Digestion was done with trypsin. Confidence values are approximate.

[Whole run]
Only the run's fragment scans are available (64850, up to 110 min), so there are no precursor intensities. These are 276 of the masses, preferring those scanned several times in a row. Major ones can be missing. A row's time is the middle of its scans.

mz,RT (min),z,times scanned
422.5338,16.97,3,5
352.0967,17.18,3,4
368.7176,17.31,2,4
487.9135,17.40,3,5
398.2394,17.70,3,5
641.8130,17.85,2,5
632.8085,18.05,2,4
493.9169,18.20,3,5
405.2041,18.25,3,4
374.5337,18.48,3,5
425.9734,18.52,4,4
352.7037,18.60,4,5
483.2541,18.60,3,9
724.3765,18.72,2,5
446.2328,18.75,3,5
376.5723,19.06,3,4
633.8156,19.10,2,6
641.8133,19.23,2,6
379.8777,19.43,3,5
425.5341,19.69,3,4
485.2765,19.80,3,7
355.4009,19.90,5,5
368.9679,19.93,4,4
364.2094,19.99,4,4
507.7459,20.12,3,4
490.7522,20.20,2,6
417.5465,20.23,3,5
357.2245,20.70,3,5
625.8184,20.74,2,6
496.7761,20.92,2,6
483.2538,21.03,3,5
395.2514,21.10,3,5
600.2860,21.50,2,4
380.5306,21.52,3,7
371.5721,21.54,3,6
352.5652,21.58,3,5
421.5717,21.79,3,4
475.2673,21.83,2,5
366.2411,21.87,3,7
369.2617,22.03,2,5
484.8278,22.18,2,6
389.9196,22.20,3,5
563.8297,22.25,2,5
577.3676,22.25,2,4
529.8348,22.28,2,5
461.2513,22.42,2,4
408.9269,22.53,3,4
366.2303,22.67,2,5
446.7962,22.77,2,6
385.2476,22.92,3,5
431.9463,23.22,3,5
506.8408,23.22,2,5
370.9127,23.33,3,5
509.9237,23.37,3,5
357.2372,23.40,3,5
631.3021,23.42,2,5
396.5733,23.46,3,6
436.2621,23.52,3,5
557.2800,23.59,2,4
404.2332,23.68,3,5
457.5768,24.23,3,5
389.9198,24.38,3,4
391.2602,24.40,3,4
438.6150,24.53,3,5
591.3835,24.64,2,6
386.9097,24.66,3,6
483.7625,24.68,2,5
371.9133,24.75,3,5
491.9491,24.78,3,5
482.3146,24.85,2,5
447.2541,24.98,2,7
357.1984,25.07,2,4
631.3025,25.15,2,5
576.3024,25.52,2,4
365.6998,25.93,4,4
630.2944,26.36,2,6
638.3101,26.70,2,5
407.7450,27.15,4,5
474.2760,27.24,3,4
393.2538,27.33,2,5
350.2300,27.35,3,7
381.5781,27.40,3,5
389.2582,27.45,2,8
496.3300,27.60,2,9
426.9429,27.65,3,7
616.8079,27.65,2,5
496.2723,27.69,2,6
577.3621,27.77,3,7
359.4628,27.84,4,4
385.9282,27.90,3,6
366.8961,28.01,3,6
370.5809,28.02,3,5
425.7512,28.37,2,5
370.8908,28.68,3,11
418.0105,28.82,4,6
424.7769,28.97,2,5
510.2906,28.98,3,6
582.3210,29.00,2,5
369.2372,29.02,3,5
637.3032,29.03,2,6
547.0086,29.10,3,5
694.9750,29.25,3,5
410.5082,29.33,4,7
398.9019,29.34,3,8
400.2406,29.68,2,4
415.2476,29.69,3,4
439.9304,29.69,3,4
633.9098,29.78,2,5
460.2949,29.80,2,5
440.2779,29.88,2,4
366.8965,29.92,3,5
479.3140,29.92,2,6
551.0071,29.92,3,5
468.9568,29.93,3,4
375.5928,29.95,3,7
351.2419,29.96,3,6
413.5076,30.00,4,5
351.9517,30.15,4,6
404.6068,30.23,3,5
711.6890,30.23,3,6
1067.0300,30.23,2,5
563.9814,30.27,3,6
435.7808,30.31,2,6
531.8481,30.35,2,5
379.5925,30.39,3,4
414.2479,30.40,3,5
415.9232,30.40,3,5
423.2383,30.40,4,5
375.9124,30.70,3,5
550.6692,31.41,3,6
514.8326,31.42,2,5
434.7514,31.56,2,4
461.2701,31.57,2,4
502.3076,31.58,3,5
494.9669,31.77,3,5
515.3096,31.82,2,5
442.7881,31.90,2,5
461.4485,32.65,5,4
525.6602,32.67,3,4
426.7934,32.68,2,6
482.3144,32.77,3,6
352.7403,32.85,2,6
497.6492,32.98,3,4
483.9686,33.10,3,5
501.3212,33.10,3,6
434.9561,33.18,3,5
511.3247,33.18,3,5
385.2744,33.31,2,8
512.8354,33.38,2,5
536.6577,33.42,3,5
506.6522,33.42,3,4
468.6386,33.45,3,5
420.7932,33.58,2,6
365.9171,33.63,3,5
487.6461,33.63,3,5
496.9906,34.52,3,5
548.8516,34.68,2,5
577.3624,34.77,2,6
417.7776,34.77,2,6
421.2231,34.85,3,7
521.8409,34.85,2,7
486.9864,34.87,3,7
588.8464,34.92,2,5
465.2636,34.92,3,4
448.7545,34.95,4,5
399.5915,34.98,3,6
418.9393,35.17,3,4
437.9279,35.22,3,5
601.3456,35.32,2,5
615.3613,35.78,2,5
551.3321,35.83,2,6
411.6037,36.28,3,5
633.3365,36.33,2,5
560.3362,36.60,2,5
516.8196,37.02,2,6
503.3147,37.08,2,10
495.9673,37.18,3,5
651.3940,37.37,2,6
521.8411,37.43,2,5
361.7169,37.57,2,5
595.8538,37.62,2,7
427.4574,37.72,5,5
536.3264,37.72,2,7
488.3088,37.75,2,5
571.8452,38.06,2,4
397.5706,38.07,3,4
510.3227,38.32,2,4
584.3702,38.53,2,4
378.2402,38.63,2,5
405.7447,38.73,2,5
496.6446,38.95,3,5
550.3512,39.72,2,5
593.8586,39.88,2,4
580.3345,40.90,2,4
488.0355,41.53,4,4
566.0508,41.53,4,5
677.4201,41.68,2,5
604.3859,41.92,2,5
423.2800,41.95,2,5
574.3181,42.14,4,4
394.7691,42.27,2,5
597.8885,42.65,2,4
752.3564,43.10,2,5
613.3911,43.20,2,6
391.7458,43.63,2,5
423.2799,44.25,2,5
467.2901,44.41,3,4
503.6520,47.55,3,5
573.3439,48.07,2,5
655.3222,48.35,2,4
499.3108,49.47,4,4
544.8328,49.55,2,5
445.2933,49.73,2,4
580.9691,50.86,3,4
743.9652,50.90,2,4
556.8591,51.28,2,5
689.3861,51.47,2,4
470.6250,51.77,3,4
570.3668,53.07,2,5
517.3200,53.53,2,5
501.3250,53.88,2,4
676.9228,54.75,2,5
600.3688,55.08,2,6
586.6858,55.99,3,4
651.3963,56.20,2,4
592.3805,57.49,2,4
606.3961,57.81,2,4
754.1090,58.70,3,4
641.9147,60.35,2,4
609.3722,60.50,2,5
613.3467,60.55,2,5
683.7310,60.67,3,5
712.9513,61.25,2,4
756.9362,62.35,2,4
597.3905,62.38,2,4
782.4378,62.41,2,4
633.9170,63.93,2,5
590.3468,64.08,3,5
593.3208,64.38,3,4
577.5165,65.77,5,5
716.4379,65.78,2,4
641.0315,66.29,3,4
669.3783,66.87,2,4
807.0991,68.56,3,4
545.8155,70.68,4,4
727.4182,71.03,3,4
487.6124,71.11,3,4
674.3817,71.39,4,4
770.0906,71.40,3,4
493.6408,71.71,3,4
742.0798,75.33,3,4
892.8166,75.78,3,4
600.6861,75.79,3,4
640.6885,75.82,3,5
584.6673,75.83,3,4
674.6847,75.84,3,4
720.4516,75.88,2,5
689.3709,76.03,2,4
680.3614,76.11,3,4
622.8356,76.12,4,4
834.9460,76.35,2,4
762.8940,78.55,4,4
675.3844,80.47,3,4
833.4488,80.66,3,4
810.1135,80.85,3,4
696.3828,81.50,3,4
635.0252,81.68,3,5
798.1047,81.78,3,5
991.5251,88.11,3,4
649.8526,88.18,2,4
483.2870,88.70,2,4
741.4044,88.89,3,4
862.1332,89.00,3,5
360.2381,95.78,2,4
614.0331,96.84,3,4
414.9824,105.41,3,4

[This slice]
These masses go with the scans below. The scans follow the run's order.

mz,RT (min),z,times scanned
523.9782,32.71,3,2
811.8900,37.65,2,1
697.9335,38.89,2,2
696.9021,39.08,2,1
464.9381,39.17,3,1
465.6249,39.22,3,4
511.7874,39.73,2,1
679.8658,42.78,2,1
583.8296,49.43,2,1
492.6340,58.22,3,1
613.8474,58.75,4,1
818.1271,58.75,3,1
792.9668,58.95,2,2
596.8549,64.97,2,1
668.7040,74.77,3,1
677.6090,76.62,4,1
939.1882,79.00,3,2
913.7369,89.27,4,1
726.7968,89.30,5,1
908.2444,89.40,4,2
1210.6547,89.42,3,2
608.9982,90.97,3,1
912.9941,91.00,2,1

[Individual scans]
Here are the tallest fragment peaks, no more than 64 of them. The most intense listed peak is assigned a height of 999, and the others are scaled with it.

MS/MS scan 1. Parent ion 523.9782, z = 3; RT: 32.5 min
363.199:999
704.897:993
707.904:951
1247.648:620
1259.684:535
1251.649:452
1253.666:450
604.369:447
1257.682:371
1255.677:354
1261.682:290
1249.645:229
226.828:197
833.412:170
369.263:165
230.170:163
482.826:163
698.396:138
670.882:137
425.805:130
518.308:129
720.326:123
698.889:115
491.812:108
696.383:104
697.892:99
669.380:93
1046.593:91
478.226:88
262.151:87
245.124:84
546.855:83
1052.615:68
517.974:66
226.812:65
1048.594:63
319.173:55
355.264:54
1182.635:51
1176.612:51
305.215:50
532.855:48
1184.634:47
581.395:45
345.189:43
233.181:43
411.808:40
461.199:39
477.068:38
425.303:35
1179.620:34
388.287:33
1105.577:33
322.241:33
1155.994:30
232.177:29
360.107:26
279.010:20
What each peak is: 363.199 y3, 604.369 b5++, 833.412 y7, 369.263 b1++, 482.826 b3++, 425.805 b2++, 518.308 precursor-NH3+++, 720.326 y6, 478.226 y4, 262.151 y2, 245.124 y2-NH3, 546.855 b4++, 517.974 precursor-H2O+++, 305.215 tag ion, 345.189 y3-H2O, 461.199 y4-NH3
Best candidate: [+304.2071]-K[+304.2071]INQDTSR 99%

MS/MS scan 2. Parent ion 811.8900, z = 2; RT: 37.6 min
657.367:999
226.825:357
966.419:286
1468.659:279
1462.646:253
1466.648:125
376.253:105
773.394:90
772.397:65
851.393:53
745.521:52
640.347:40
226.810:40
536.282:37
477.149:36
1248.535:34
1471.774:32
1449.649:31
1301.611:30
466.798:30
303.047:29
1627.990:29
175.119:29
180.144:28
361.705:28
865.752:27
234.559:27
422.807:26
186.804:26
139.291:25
What each peak is: 657.367 y6, 966.419 b6, 376.253 b1, 772.397 y7, 851.393 b5, 640.347 y6-NH3, 536.282 b2, 175.119 y1
Best candidate: [+304.2071]-AC[+57.0215]AEDDPQLSGR 90%

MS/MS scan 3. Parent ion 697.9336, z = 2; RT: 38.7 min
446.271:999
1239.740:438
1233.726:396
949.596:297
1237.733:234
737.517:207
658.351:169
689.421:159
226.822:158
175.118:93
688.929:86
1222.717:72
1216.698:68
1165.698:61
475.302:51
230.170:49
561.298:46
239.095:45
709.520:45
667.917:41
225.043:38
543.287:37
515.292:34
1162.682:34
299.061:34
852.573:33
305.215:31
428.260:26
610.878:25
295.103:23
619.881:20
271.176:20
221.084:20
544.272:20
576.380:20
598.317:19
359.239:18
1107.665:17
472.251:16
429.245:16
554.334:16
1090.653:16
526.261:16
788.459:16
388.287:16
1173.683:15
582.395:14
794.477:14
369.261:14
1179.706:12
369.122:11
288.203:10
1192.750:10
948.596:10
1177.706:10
What each peak is: 446.271 y4, 949.596 b3, 737.517 b1, 658.351 y6, 689.421 precursor-NH3++, 175.118 y1, 688.929 precursor-H2O++, 561.298 y5, 709.520 a1, 543.287 y5-H2O, 305.215 tag ion, 428.260 y4-H2O, 610.878 b6++, 271.176 y2-NH3, 544.272 y5-NH3, 359.239 y3, 1107.665 b5, 429.245 y4-NH3, 554.334 b5++, 288.203 y2
Best candidate: [+304.2071]-K[+304.2071]PN[+0.9840]SALR 99%

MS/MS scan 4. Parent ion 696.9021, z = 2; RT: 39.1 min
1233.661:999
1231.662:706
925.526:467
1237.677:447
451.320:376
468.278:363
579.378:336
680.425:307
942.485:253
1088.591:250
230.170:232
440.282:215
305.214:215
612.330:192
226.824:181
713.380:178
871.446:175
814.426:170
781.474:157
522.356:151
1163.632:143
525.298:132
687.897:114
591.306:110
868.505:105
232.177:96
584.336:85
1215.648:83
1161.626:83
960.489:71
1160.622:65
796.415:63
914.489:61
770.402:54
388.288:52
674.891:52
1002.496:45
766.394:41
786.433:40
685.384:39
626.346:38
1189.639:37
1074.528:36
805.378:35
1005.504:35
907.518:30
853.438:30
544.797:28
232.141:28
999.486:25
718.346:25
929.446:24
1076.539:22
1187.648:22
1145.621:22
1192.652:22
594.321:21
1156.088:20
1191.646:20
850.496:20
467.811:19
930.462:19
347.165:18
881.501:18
What each peak is: 925.526 y7, 451.320 y1, 468.278 b1, 579.378 y3, 680.425 y4, 942.485 b7, 440.282 a1, 305.214 tag ion, 612.330 b3, 713.380 b4, 871.446 b6, 814.426 b5, 781.474 y5, 522.356 y2, 525.298 b2, 687.897 precursor-H2O++, 868.505 y6, 584.336 a3, 796.415 b5-H2O, 914.489 a7, 786.433 a5, 685.384 a4, 907.518 y7-H2O, 853.438 b6-H2O, 594.321 b3-H2O, 850.496 y6-H2O
Best candidate: [+304.2071]-YGSTTGAK[+304.2071] 99%

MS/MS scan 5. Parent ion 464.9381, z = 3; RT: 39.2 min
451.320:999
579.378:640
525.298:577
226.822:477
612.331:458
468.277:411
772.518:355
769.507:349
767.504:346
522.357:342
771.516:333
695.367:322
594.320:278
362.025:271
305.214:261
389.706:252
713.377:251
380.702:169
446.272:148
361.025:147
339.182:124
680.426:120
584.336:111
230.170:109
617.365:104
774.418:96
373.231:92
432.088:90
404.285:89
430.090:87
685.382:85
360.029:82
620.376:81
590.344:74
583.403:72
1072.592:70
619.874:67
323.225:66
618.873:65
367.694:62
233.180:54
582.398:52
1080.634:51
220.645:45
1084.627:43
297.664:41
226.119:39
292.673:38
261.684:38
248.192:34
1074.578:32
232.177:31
The same neutral mass as scan 4, at another charge and at about the same time. Shared peaks include that scan's b1, b2, b3, b4, y1, y2, y3 and y4.
What each peak is: 451.320 y1, 579.378 y3, 525.298 b2, 612.331 b3, 468.277 b1, 522.357 y2, 695.367 b4-H2O, 594.320 b3-H2O, 305.214 tag ion, 713.377 b4, 680.426 y4, 584.336 a3, 685.382 a4, 261.684 y2++
Best candidate: [+304.2071]-YGSTTGAK[+304.2071] 99%

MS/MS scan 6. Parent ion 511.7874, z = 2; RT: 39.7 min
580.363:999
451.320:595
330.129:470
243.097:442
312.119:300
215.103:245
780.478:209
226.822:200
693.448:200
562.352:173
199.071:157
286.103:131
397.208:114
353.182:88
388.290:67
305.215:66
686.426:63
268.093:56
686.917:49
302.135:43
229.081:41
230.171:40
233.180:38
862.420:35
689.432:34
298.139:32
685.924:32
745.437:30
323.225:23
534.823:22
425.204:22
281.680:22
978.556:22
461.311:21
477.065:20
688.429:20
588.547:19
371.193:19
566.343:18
What each peak is: none
Best candidate: unidentified

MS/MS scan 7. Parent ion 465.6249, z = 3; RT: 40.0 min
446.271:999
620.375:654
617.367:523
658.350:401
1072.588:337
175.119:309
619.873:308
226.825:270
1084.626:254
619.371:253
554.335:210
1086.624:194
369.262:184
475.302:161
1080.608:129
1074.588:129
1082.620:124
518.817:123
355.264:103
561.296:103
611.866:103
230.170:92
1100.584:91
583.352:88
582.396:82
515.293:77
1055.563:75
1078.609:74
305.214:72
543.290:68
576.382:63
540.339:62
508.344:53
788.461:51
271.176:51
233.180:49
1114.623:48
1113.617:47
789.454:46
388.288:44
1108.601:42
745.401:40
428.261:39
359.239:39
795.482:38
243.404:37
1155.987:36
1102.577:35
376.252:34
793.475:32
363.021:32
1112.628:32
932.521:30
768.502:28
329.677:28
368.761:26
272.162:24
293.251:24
Same neutral mass as scan 3, in a different charge state. The peaks in common include that scan's b5++, y1, y3, y4, y5 and y6.
What each peak is: 446.271 y4, 658.350 y6, 175.119 y1, 554.335 b5++, 369.262 b1++, 475.302 b3++, 518.817 b4++, 561.296 y5, 305.214 tag ion, 543.290 y5-H2O, 271.176 y2-NH3, 428.261 y4-H2O, 359.239 y3, 329.677 y6++, 272.162 internal SAL
Best candidate: [+304.2071]-K[+304.2071]PN[+0.9840]SALR 99%

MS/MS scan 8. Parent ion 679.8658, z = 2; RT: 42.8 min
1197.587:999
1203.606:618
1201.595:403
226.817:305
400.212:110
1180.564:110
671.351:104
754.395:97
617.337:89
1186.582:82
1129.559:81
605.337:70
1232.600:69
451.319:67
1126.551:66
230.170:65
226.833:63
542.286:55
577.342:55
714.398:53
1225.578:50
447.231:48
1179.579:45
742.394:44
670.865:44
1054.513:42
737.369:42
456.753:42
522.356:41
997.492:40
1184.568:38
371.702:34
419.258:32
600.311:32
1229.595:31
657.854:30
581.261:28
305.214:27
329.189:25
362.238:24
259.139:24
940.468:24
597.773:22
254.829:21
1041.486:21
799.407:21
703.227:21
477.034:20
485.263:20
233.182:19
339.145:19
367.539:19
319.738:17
What each peak is: 400.212 b5++, 671.351 precursor-NH3++, 754.395 y7, 617.337 y6, 605.337 b3, 542.286 b8++, 577.342 a3, 714.398 a4, 447.231 y4, 742.394 b4, 670.865 precursor-H2O++, 737.369 y7-NH3, 456.753 b6++, 997.492 y9, 419.258 b2, 600.311 y6-NH3, 305.214 tag ion, 362.238 b1, 259.139 y2-NH3, 940.468 y8, 799.407 b5, 485.263 b7++
Best candidate: [+304.2071]-GGWHGLGNTR 99%

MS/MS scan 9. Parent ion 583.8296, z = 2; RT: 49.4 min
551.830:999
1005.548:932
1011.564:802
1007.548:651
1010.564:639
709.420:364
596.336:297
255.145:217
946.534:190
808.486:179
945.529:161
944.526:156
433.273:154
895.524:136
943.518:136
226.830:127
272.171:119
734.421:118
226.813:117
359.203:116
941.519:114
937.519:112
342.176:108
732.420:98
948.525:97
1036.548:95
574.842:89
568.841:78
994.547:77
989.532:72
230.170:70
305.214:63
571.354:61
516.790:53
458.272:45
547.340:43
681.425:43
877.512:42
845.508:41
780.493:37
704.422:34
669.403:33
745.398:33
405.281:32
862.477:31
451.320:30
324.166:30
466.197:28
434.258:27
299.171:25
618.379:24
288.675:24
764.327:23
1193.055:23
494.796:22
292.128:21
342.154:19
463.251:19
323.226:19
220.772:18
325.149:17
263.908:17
What each peak is: 551.830 precursor-CH4SO++, 732.420 b4, 305.214 tag ion, 547.340 b2, 845.508 b5, 704.422 a4, 669.403 y6-CH4SO, 434.258 b1, 618.379 b3
Best candidate: [+304.2071]-ELANLM[+15.9949]R 90%
Looks chimeric with: [+304.2071]-QYLVSPR, charge 2, m/z 583.85; its peaks: 272.171 y2, 359.203 y3, 458.272 y4, 571.354 y5, 596.336 b2, 709.420 b3, 734.421 y6, 808.486 b4, 895.524 b5

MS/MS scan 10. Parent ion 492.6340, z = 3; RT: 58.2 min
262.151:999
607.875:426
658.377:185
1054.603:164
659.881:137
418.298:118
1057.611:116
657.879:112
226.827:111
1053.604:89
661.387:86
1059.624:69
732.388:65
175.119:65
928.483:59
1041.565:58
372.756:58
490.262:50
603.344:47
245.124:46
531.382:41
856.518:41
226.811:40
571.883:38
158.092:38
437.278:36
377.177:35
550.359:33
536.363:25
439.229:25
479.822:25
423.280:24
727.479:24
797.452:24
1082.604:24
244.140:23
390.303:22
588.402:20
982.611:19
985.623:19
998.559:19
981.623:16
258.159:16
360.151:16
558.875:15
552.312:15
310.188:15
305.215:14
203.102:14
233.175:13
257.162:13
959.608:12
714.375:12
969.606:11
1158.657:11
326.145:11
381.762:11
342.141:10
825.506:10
What each peak is: 262.151 y2, 607.875 b8++, 418.298 b1, 732.388 y6, 175.119 y1, 928.483 y8-NH3, 1041.565 y9-NH3, 372.756 b4++, 490.262 y4, 603.344 y5, 245.124 y2-NH3, 531.382 b2, 856.518 b5-NH3, 158.092 y1-NH3, 437.278 b5++, 377.177 y3, 550.359 b7++, 727.479 b4-NH3, 244.140 y2-H2O, 390.303 a1, 588.402 b3, 360.151 y3-NH3, 305.215 tag ion, 714.375 y6-H2O, 969.606 b6-NH3
Best candidate: [+304.2071]-IIGREIIDSR 99%

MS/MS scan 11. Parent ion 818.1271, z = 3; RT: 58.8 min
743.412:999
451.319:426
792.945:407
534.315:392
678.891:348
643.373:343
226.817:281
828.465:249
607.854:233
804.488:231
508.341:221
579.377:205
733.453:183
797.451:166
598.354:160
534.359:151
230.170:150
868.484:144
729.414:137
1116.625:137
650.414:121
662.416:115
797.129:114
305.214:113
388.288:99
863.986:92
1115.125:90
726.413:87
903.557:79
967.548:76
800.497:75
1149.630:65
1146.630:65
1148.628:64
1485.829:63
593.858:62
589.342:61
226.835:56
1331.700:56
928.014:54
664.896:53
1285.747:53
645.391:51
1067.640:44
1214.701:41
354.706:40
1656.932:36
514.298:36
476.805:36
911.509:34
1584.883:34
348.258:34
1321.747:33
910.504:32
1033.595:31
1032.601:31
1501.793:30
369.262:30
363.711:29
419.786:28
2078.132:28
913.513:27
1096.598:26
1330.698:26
What each peak is: 743.412 b8++, 451.319 y1, 792.945 b9++, 534.315 b4++, 678.891 b7++, 643.373 b6++, 828.465 b10++, 607.854 b5++, 804.488 y5-CH4SO, 733.453 y4-CH4SO, 797.451 y4, 598.354 y2, 534.359 y2-CH4SO, 868.484 y5, 662.416 y3-CH4SO, 305.214 tag ion, 863.986 b11++, 726.413 y3, 903.557 y6-CH4SO, 967.548 y6, 1149.630 y8-H2O, 1485.829 b8, 928.014 b12++, 1285.747 b6, 1067.640 b4, 1214.701 b5, 476.805 b3++, 1584.883 b9, 1321.747 y10-CH4SO, 1032.601 y7-CH4SO, 369.262 b1++, 363.711 y3++, 419.786 b2++, 1096.598 y7
Best candidate: [+304.2071]-K[+304.2071]TNDFAAEVAAQM[+15.9949]K[+304.2071] 99%

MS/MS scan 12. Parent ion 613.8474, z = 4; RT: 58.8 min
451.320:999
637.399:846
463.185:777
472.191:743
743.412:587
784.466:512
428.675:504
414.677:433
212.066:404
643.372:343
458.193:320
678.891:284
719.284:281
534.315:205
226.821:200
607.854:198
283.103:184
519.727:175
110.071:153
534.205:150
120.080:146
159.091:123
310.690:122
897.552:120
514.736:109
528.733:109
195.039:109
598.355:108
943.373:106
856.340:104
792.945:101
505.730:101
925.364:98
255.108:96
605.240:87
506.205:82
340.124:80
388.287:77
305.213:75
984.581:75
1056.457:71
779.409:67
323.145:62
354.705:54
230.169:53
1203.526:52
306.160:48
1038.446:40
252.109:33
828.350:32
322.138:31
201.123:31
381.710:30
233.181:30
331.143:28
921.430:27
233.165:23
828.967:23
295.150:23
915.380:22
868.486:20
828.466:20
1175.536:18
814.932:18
Same neutral mass as scan 11, in a different charge state and at about the same time. The peaks in common include that scan's b6++, b7++, b8++, b9++, b10++, y1, y2 and y5.
What each peak is: 451.320 y1, 743.412 b8++, 643.372 b6++, 678.891 b7++, 534.315 b4++, 607.854 b5++, 120.080 immonium F, 598.355 y2, 792.945 b9++, 305.213 tag ion, 828.967 b10++ M+1, 868.486 y5, 828.466 b10++
Best candidate: [+304.2071]-K[+304.2071]TNDFAAEVAAQM[+15.9949]K[+304.2071] 99%

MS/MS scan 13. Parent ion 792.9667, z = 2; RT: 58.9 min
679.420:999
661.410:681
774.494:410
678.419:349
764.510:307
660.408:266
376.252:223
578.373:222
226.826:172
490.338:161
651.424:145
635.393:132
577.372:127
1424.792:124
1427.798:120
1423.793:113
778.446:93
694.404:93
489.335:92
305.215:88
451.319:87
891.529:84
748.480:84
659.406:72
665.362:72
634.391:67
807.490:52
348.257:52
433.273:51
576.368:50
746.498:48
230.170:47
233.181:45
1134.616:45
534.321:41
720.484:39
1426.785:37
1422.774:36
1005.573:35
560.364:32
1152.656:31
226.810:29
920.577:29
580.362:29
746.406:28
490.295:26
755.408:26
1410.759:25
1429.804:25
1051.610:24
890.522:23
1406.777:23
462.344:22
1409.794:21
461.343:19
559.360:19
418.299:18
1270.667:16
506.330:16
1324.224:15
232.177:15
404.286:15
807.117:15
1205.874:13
What each peak is: 778.446 b4, 694.404 y3, 305.215 tag ion, 451.319 y1, 891.529 b5, 665.362 b3, 807.490 y4, 433.273 b1, 1134.616 b7, 534.321 b2, 1005.573 b6, 1152.656 y7, 920.577 y5, 580.362 y2, 1051.610 y6, 506.330 a2
Best candidate: [+304.2071]-QTMLINEK[+304.2071] 90%

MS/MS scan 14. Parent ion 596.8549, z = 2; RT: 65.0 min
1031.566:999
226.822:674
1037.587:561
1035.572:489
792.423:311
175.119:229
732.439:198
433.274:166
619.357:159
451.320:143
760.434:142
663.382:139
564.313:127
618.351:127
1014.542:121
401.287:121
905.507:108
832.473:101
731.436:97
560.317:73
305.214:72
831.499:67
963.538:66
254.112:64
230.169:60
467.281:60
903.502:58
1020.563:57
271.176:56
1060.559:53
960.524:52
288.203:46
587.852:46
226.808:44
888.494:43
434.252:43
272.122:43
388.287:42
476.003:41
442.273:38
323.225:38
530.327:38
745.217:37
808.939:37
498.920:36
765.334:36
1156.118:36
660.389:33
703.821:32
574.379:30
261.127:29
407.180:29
What each peak is: 792.423 b4, 175.119 y1, 433.274 b1, 760.434 y6, 663.382 b3, 564.313 b2, 401.287 y3, 905.507 b5, 305.214 tag ion, 271.176 y2-NH3, 288.203 y2, 587.852 precursor-H2O++, 530.327 y4
Best candidate: [+304.2071]-QMVEILR 99%

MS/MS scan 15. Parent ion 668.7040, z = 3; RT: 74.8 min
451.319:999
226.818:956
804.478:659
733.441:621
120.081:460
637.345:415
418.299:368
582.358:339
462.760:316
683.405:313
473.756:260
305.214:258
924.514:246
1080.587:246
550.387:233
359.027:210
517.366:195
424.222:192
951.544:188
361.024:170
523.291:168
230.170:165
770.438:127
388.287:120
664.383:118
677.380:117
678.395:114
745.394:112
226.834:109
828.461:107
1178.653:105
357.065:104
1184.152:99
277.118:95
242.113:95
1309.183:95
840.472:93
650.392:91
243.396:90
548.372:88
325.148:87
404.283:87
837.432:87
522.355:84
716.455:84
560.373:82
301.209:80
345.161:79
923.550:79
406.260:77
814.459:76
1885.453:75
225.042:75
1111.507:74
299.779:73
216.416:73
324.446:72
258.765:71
What each peak is: 451.319 y1, 804.478 b5, 733.441 b4, 120.081 immonium F, 418.299 b1, 582.358 y2, 462.760 y6++, 683.405 y3, 305.214 tag ion, 924.514 y6, 1080.587 b7, 517.366 b2, 951.544 b6, 770.438 y4, 277.118 internal FE, 242.113 internal PGS, 923.550 a6
Best candidate: [+304.2071]-IVTDAFEPGSTMK[+304.2071] 99%

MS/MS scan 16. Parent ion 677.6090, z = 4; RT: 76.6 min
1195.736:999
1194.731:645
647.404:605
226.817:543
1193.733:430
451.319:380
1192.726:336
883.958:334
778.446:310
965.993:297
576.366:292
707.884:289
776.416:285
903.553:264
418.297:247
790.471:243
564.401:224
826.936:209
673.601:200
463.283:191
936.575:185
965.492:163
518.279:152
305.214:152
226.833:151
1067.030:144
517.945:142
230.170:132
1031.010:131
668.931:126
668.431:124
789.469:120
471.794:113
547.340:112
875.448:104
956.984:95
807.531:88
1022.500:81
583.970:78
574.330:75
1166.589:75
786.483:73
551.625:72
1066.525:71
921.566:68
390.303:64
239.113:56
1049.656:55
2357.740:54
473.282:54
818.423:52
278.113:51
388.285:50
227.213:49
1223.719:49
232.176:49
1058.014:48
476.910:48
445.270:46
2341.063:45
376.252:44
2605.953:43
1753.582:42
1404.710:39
What each peak is: 647.404 b4, 883.958 y15++, 778.446 b5, 965.993 y16++ M+1, 576.366 b3, 707.884 y12++, 776.416 y13++, 826.936 y14++, 463.283 b2, 965.492 y16++, 518.279 y13+++ M+1, 305.214 tag ion, 1067.030 y18++ M+1, 517.945 y13+++, 1031.010 y17++, 471.794 y8++, 875.448 y15-NH3++, 956.984 y16-NH3++, 1022.500 y17-NH3++, 574.330 y5, 1166.589 y20++, 786.483 y7, 551.625 y14+++, 1066.525 y18++, 473.282 y4, 818.423 y14-NH3++, 1058.014 y18-NH3++, 445.270 b2-H2O, 376.252 b1
Best candidate: [+304.2071]-ASLAMYNTHEEVDRLVTGLQR 99%

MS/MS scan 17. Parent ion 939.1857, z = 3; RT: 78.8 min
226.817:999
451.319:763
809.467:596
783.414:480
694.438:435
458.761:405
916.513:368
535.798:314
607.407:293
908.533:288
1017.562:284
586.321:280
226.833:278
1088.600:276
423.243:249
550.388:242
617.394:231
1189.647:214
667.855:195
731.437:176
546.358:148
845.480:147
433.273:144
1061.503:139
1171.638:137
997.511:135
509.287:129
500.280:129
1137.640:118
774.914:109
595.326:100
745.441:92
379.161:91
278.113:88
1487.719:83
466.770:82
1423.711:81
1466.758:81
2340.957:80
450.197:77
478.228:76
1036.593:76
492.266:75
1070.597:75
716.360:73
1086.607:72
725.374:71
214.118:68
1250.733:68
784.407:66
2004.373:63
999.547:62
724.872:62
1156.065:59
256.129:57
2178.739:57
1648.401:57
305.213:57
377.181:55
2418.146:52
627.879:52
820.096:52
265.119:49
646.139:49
What each peak is: 451.319 y1, 809.467 y5, 694.438 y4, 916.513 b6, 607.407 y3, 908.533 y6, 1017.562 b7, 1088.600 b8, 550.388 y2, 617.394 b3, 1189.647 b9, 731.437 b4, 546.358 b2, 845.480 b5, 433.273 b1, 1171.638 b9-H2O, 1137.640 y8, 379.161 internal TYN, 278.113 internal YN, 1466.758 b11, 450.197 internal ATYN, 478.228 internal TYNV, 1036.593 y7, 1070.597 b8-H2O, 214.118 internal NV, 1250.733 y9, 999.547 b7-H2O, 305.213 tag ion, 377.181 internal YNV, 265.119 internal TY
Best candidate: [+304.2071]-QIANNATATYNVLTQVDSGVK[+304.2071] 99%

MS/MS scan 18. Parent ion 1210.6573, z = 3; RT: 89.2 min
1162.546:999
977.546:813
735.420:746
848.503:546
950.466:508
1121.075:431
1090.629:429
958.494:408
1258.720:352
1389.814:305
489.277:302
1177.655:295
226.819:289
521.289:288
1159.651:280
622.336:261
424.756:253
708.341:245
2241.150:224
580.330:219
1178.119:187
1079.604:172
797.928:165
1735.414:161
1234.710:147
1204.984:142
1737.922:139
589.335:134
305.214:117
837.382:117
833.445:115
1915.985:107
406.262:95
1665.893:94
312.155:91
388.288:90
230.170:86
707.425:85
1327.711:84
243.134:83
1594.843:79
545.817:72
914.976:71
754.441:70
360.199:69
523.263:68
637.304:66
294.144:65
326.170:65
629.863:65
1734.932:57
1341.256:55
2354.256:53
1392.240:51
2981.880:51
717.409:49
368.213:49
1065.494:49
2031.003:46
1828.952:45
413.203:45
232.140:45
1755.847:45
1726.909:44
What each peak is: 1162.546 y10, 977.546 b6, 735.420 b4, 848.503 b5, 950.466 y8, 1121.075 y17++, 1090.629 b7, 958.494 y14++, 1258.720 b9-H2O, 1389.814 b10, 1177.655 b8, 521.289 b2, 1159.651 b8-H2O, 622.336 b3, 708.341 y6, 2241.150 y17, 797.928 y11++, 1234.710 b17++, 1204.984 precursor-NH3+++, 305.214 tag ion, 837.382 y7, 833.445 y12++, 1915.985 y14, 406.262 b1, 1665.893 y12, 707.425 a4, 243.134 internal LE, 1594.843 y11, 914.976 y13++, 754.441 internal SYAK[+304.2071], 360.199 y3, 523.263 y4, 637.304 y5, 326.170 internal PLD, 717.409 b4-H2O, 1065.494 y9, 2031.003 y15, 1828.952 y13, 413.203 internal PLDS, 232.140 y2
Best candidate: [+304.2071]-TDTLLEISVLPLDSYAK[+304.2071]PDIEANYQGR 99%

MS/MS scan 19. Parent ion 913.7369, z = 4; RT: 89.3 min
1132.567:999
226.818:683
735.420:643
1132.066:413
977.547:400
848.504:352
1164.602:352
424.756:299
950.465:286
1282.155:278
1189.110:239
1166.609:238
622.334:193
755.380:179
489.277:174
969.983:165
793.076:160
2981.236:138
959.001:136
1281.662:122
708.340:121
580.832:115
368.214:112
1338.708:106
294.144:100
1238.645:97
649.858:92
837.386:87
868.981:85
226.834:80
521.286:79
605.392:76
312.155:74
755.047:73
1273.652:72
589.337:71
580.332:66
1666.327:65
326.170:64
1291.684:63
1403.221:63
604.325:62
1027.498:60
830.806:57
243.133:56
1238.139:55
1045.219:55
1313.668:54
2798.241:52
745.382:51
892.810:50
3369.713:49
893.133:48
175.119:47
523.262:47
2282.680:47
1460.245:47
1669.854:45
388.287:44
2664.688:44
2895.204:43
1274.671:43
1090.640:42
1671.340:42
Compared with scan 18, the neutral mass is about 21.97 Da heavier. The peaks in common include that scan's b4, b5, b6, b7, y4, y6, y7 and y8. Moved by the same mass, divided by the ion's charge: that scan's y17++ to 1132.066.
What each peak is: 1132.567 y17++ M+1, 735.420 b4, 1132.066 y17++, 977.547 b6, 848.504 b5, 950.465 y8, 1282.155 y20++ M+1, 622.334 b3, 755.380 y17+++ M+1, 1281.662 y20++, 708.340 y6, 1238.645 y19++ M+1, 837.386 y7, 521.286 b2, 755.047 y17+++, 326.170 internal PDI, 604.325 b3-H2O, 1238.139 y19++, 175.119 y1, 523.262 y4, 1090.640 b7
Best candidate: [+304.2071]-TDTLLEISVLPLDSYAK[+304.2071]PDIEANYQGR with a sodium ion in place of a proton (+21.982 Da) (unlocalised) 90%

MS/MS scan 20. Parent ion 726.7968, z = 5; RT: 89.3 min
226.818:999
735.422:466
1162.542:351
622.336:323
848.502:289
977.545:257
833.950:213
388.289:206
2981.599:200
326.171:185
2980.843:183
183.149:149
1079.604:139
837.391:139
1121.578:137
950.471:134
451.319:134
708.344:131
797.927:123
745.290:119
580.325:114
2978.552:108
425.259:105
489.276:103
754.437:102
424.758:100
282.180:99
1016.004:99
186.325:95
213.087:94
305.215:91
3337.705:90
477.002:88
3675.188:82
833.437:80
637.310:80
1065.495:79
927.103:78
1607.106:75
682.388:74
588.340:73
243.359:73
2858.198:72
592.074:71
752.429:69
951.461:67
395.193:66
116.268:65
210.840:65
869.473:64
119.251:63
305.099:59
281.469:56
The same neutral mass as scan 18, at another charge and at about the same time. Recurring here: scan 18's y5, y6, y7, y8, y9, y10, y11++ and y12++.
What each peak is: 735.422 b4, 1162.542 y10, 622.336 b3, 848.502 b5, 977.545 b6, 326.171 internal PLD, 837.391 y7, 950.471 y8, 708.344 y6, 797.927 y11++, 754.437 internal SYAK[+304.2071], 1016.004 y15++, 305.215 tag ion, 833.437 y12++, 637.310 y5, 1065.495 y9
Best candidate: [+304.2071]-TDTLLEISVLPLDSYAK[+304.2071]PDIEANYQGR 99%

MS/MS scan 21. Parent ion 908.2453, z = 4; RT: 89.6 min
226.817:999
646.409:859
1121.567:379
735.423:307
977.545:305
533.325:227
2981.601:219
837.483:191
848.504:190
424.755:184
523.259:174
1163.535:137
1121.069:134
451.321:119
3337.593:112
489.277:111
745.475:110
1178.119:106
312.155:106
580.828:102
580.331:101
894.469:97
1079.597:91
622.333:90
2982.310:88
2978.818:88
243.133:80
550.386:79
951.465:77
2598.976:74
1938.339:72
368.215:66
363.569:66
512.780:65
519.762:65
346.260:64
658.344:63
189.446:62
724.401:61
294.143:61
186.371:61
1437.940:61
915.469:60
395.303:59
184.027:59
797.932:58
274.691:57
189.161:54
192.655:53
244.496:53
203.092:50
Same neutral mass as scan 18, at another charge and at about the same time. Recurring here: that scan's b3, b4, b5, b6, y4, y11++ and y17++.
What each peak is: 735.423 b4, 977.545 b6, 848.504 b5, 523.259 y4, 1121.069 y17++, 622.333 b3, 797.932 y11++
Best candidate: [+304.2071]-TDTLLEISVLPLDSYAK[+304.2071]PDIEANYQGR 90%

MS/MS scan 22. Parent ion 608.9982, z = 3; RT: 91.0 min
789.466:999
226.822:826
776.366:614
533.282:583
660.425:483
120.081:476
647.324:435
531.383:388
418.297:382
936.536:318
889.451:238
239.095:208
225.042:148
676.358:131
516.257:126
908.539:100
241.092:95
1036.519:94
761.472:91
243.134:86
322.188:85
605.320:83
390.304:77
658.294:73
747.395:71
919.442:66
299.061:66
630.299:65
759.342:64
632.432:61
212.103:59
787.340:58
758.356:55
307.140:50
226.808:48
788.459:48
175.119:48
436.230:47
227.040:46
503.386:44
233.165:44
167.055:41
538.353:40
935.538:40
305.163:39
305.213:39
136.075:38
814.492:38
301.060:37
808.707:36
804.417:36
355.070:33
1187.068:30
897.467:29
What each peak is: 789.466 b4, 776.366 y6, 533.282 y4, 660.425 b3, 120.081 immonium F, 647.324 y5, 531.383 b2, 418.297 b1, 936.536 b5, 889.451 y7, 516.257 y4-NH3, 908.539 a5, 1036.519 y8, 761.472 a4, 243.134 internal IE, 322.188 y2, 390.304 a1, 630.299 y5-NH3, 759.342 y6-NH3, 632.432 a3, 212.103 internal NP, 758.356 y6-H2O, 175.119 y1, 436.230 y3, 503.386 a2, 305.163 y2-NH3, 305.213 tag ion
Best candidate: [+304.2071]-LIEEFLENPNFR 99%

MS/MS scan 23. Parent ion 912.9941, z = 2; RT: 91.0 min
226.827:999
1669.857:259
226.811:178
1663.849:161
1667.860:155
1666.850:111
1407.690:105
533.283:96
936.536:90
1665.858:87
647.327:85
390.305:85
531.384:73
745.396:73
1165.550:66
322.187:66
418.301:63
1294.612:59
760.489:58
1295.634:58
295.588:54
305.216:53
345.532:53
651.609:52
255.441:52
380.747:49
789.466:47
Same neutral mass as scan 22, at another charge and at about the same time. The peaks in common include that scan's b1, b2, b4, b5, y2, y4 and y5.
What each peak is: 1407.690 y11, 533.283 y4, 936.536 b5, 647.327 y5, 390.305 a1, 531.384 b2, 1165.550 y9, 322.187 y2, 418.301 b1, 1294.612 y10, 305.216 tag ion, 789.466 b4
Best candidate: [+304.2071]-LIEEFLENPNFR 99%

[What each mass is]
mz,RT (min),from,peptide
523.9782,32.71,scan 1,[+304.2071]-K[+304.2071]INQDTSR
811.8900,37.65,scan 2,[+304.2071]-AC[+57.0215]AEDDPQLSGR
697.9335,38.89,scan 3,[+304.2071]-K[+304.2071]PN[+0.9840]SALR
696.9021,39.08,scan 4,[+304.2071]-YGSTTGAK[+304.2071]
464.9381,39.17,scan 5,[+304.2071]-YGSTTGAK[+304.2071]
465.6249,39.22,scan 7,[+304.2071]-K[+304.2071]PN[+0.9840]SALR
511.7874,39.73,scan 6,not assigned
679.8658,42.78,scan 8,[+304.2071]-GGWHGLGNTR
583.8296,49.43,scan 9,[+304.2071]-ELANLM[+15.9949]R
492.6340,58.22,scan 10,[+304.2071]-IIGREIIDSR
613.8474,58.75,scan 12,[+304.2071]-K[+304.2071]TNDFAAEVAAQM[+15.9949]K[+304.2071]
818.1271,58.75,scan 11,[+304.2071]-K[+304.2071]TNDFAAEVAAQM[+15.9949]K[+304.2071]
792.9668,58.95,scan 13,[+304.2071]-QTMLINEK[+304.2071]
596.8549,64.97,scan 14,[+304.2071]-QMVEILR
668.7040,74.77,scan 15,[+304.2071]-IVTDAFEPGSTMK[+304.2071]
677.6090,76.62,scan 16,[+304.2071]-ASLAMYNTHEEVDRLVTGLQR
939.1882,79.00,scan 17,[+304.2071]-QIANNATATYNVLTQVDSGVK[+304.2071]
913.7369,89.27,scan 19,[+304.2071]-TDTLLEISVLPLDSYAK[+304.2071]PDIEANYQGR with a sodium ion in place of a proton (+21.982 Da) (unlocalised)
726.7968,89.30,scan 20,[+304.2071]-TDTLLEISVLPLDSYAK[+304.2071]PDIEANYQGR
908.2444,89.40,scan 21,[+304.2071]-TDTLLEISVLPLDSYAK[+304.2071]PDIEANYQGR
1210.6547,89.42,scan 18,[+304.2071]-TDTLLEISVLPLDSYAK[+304.2071]PDIEANYQGR
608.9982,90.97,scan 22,[+304.2071]-LIEEFLENPNFR
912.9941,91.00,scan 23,[+304.2071]-LIEEFLENPNFR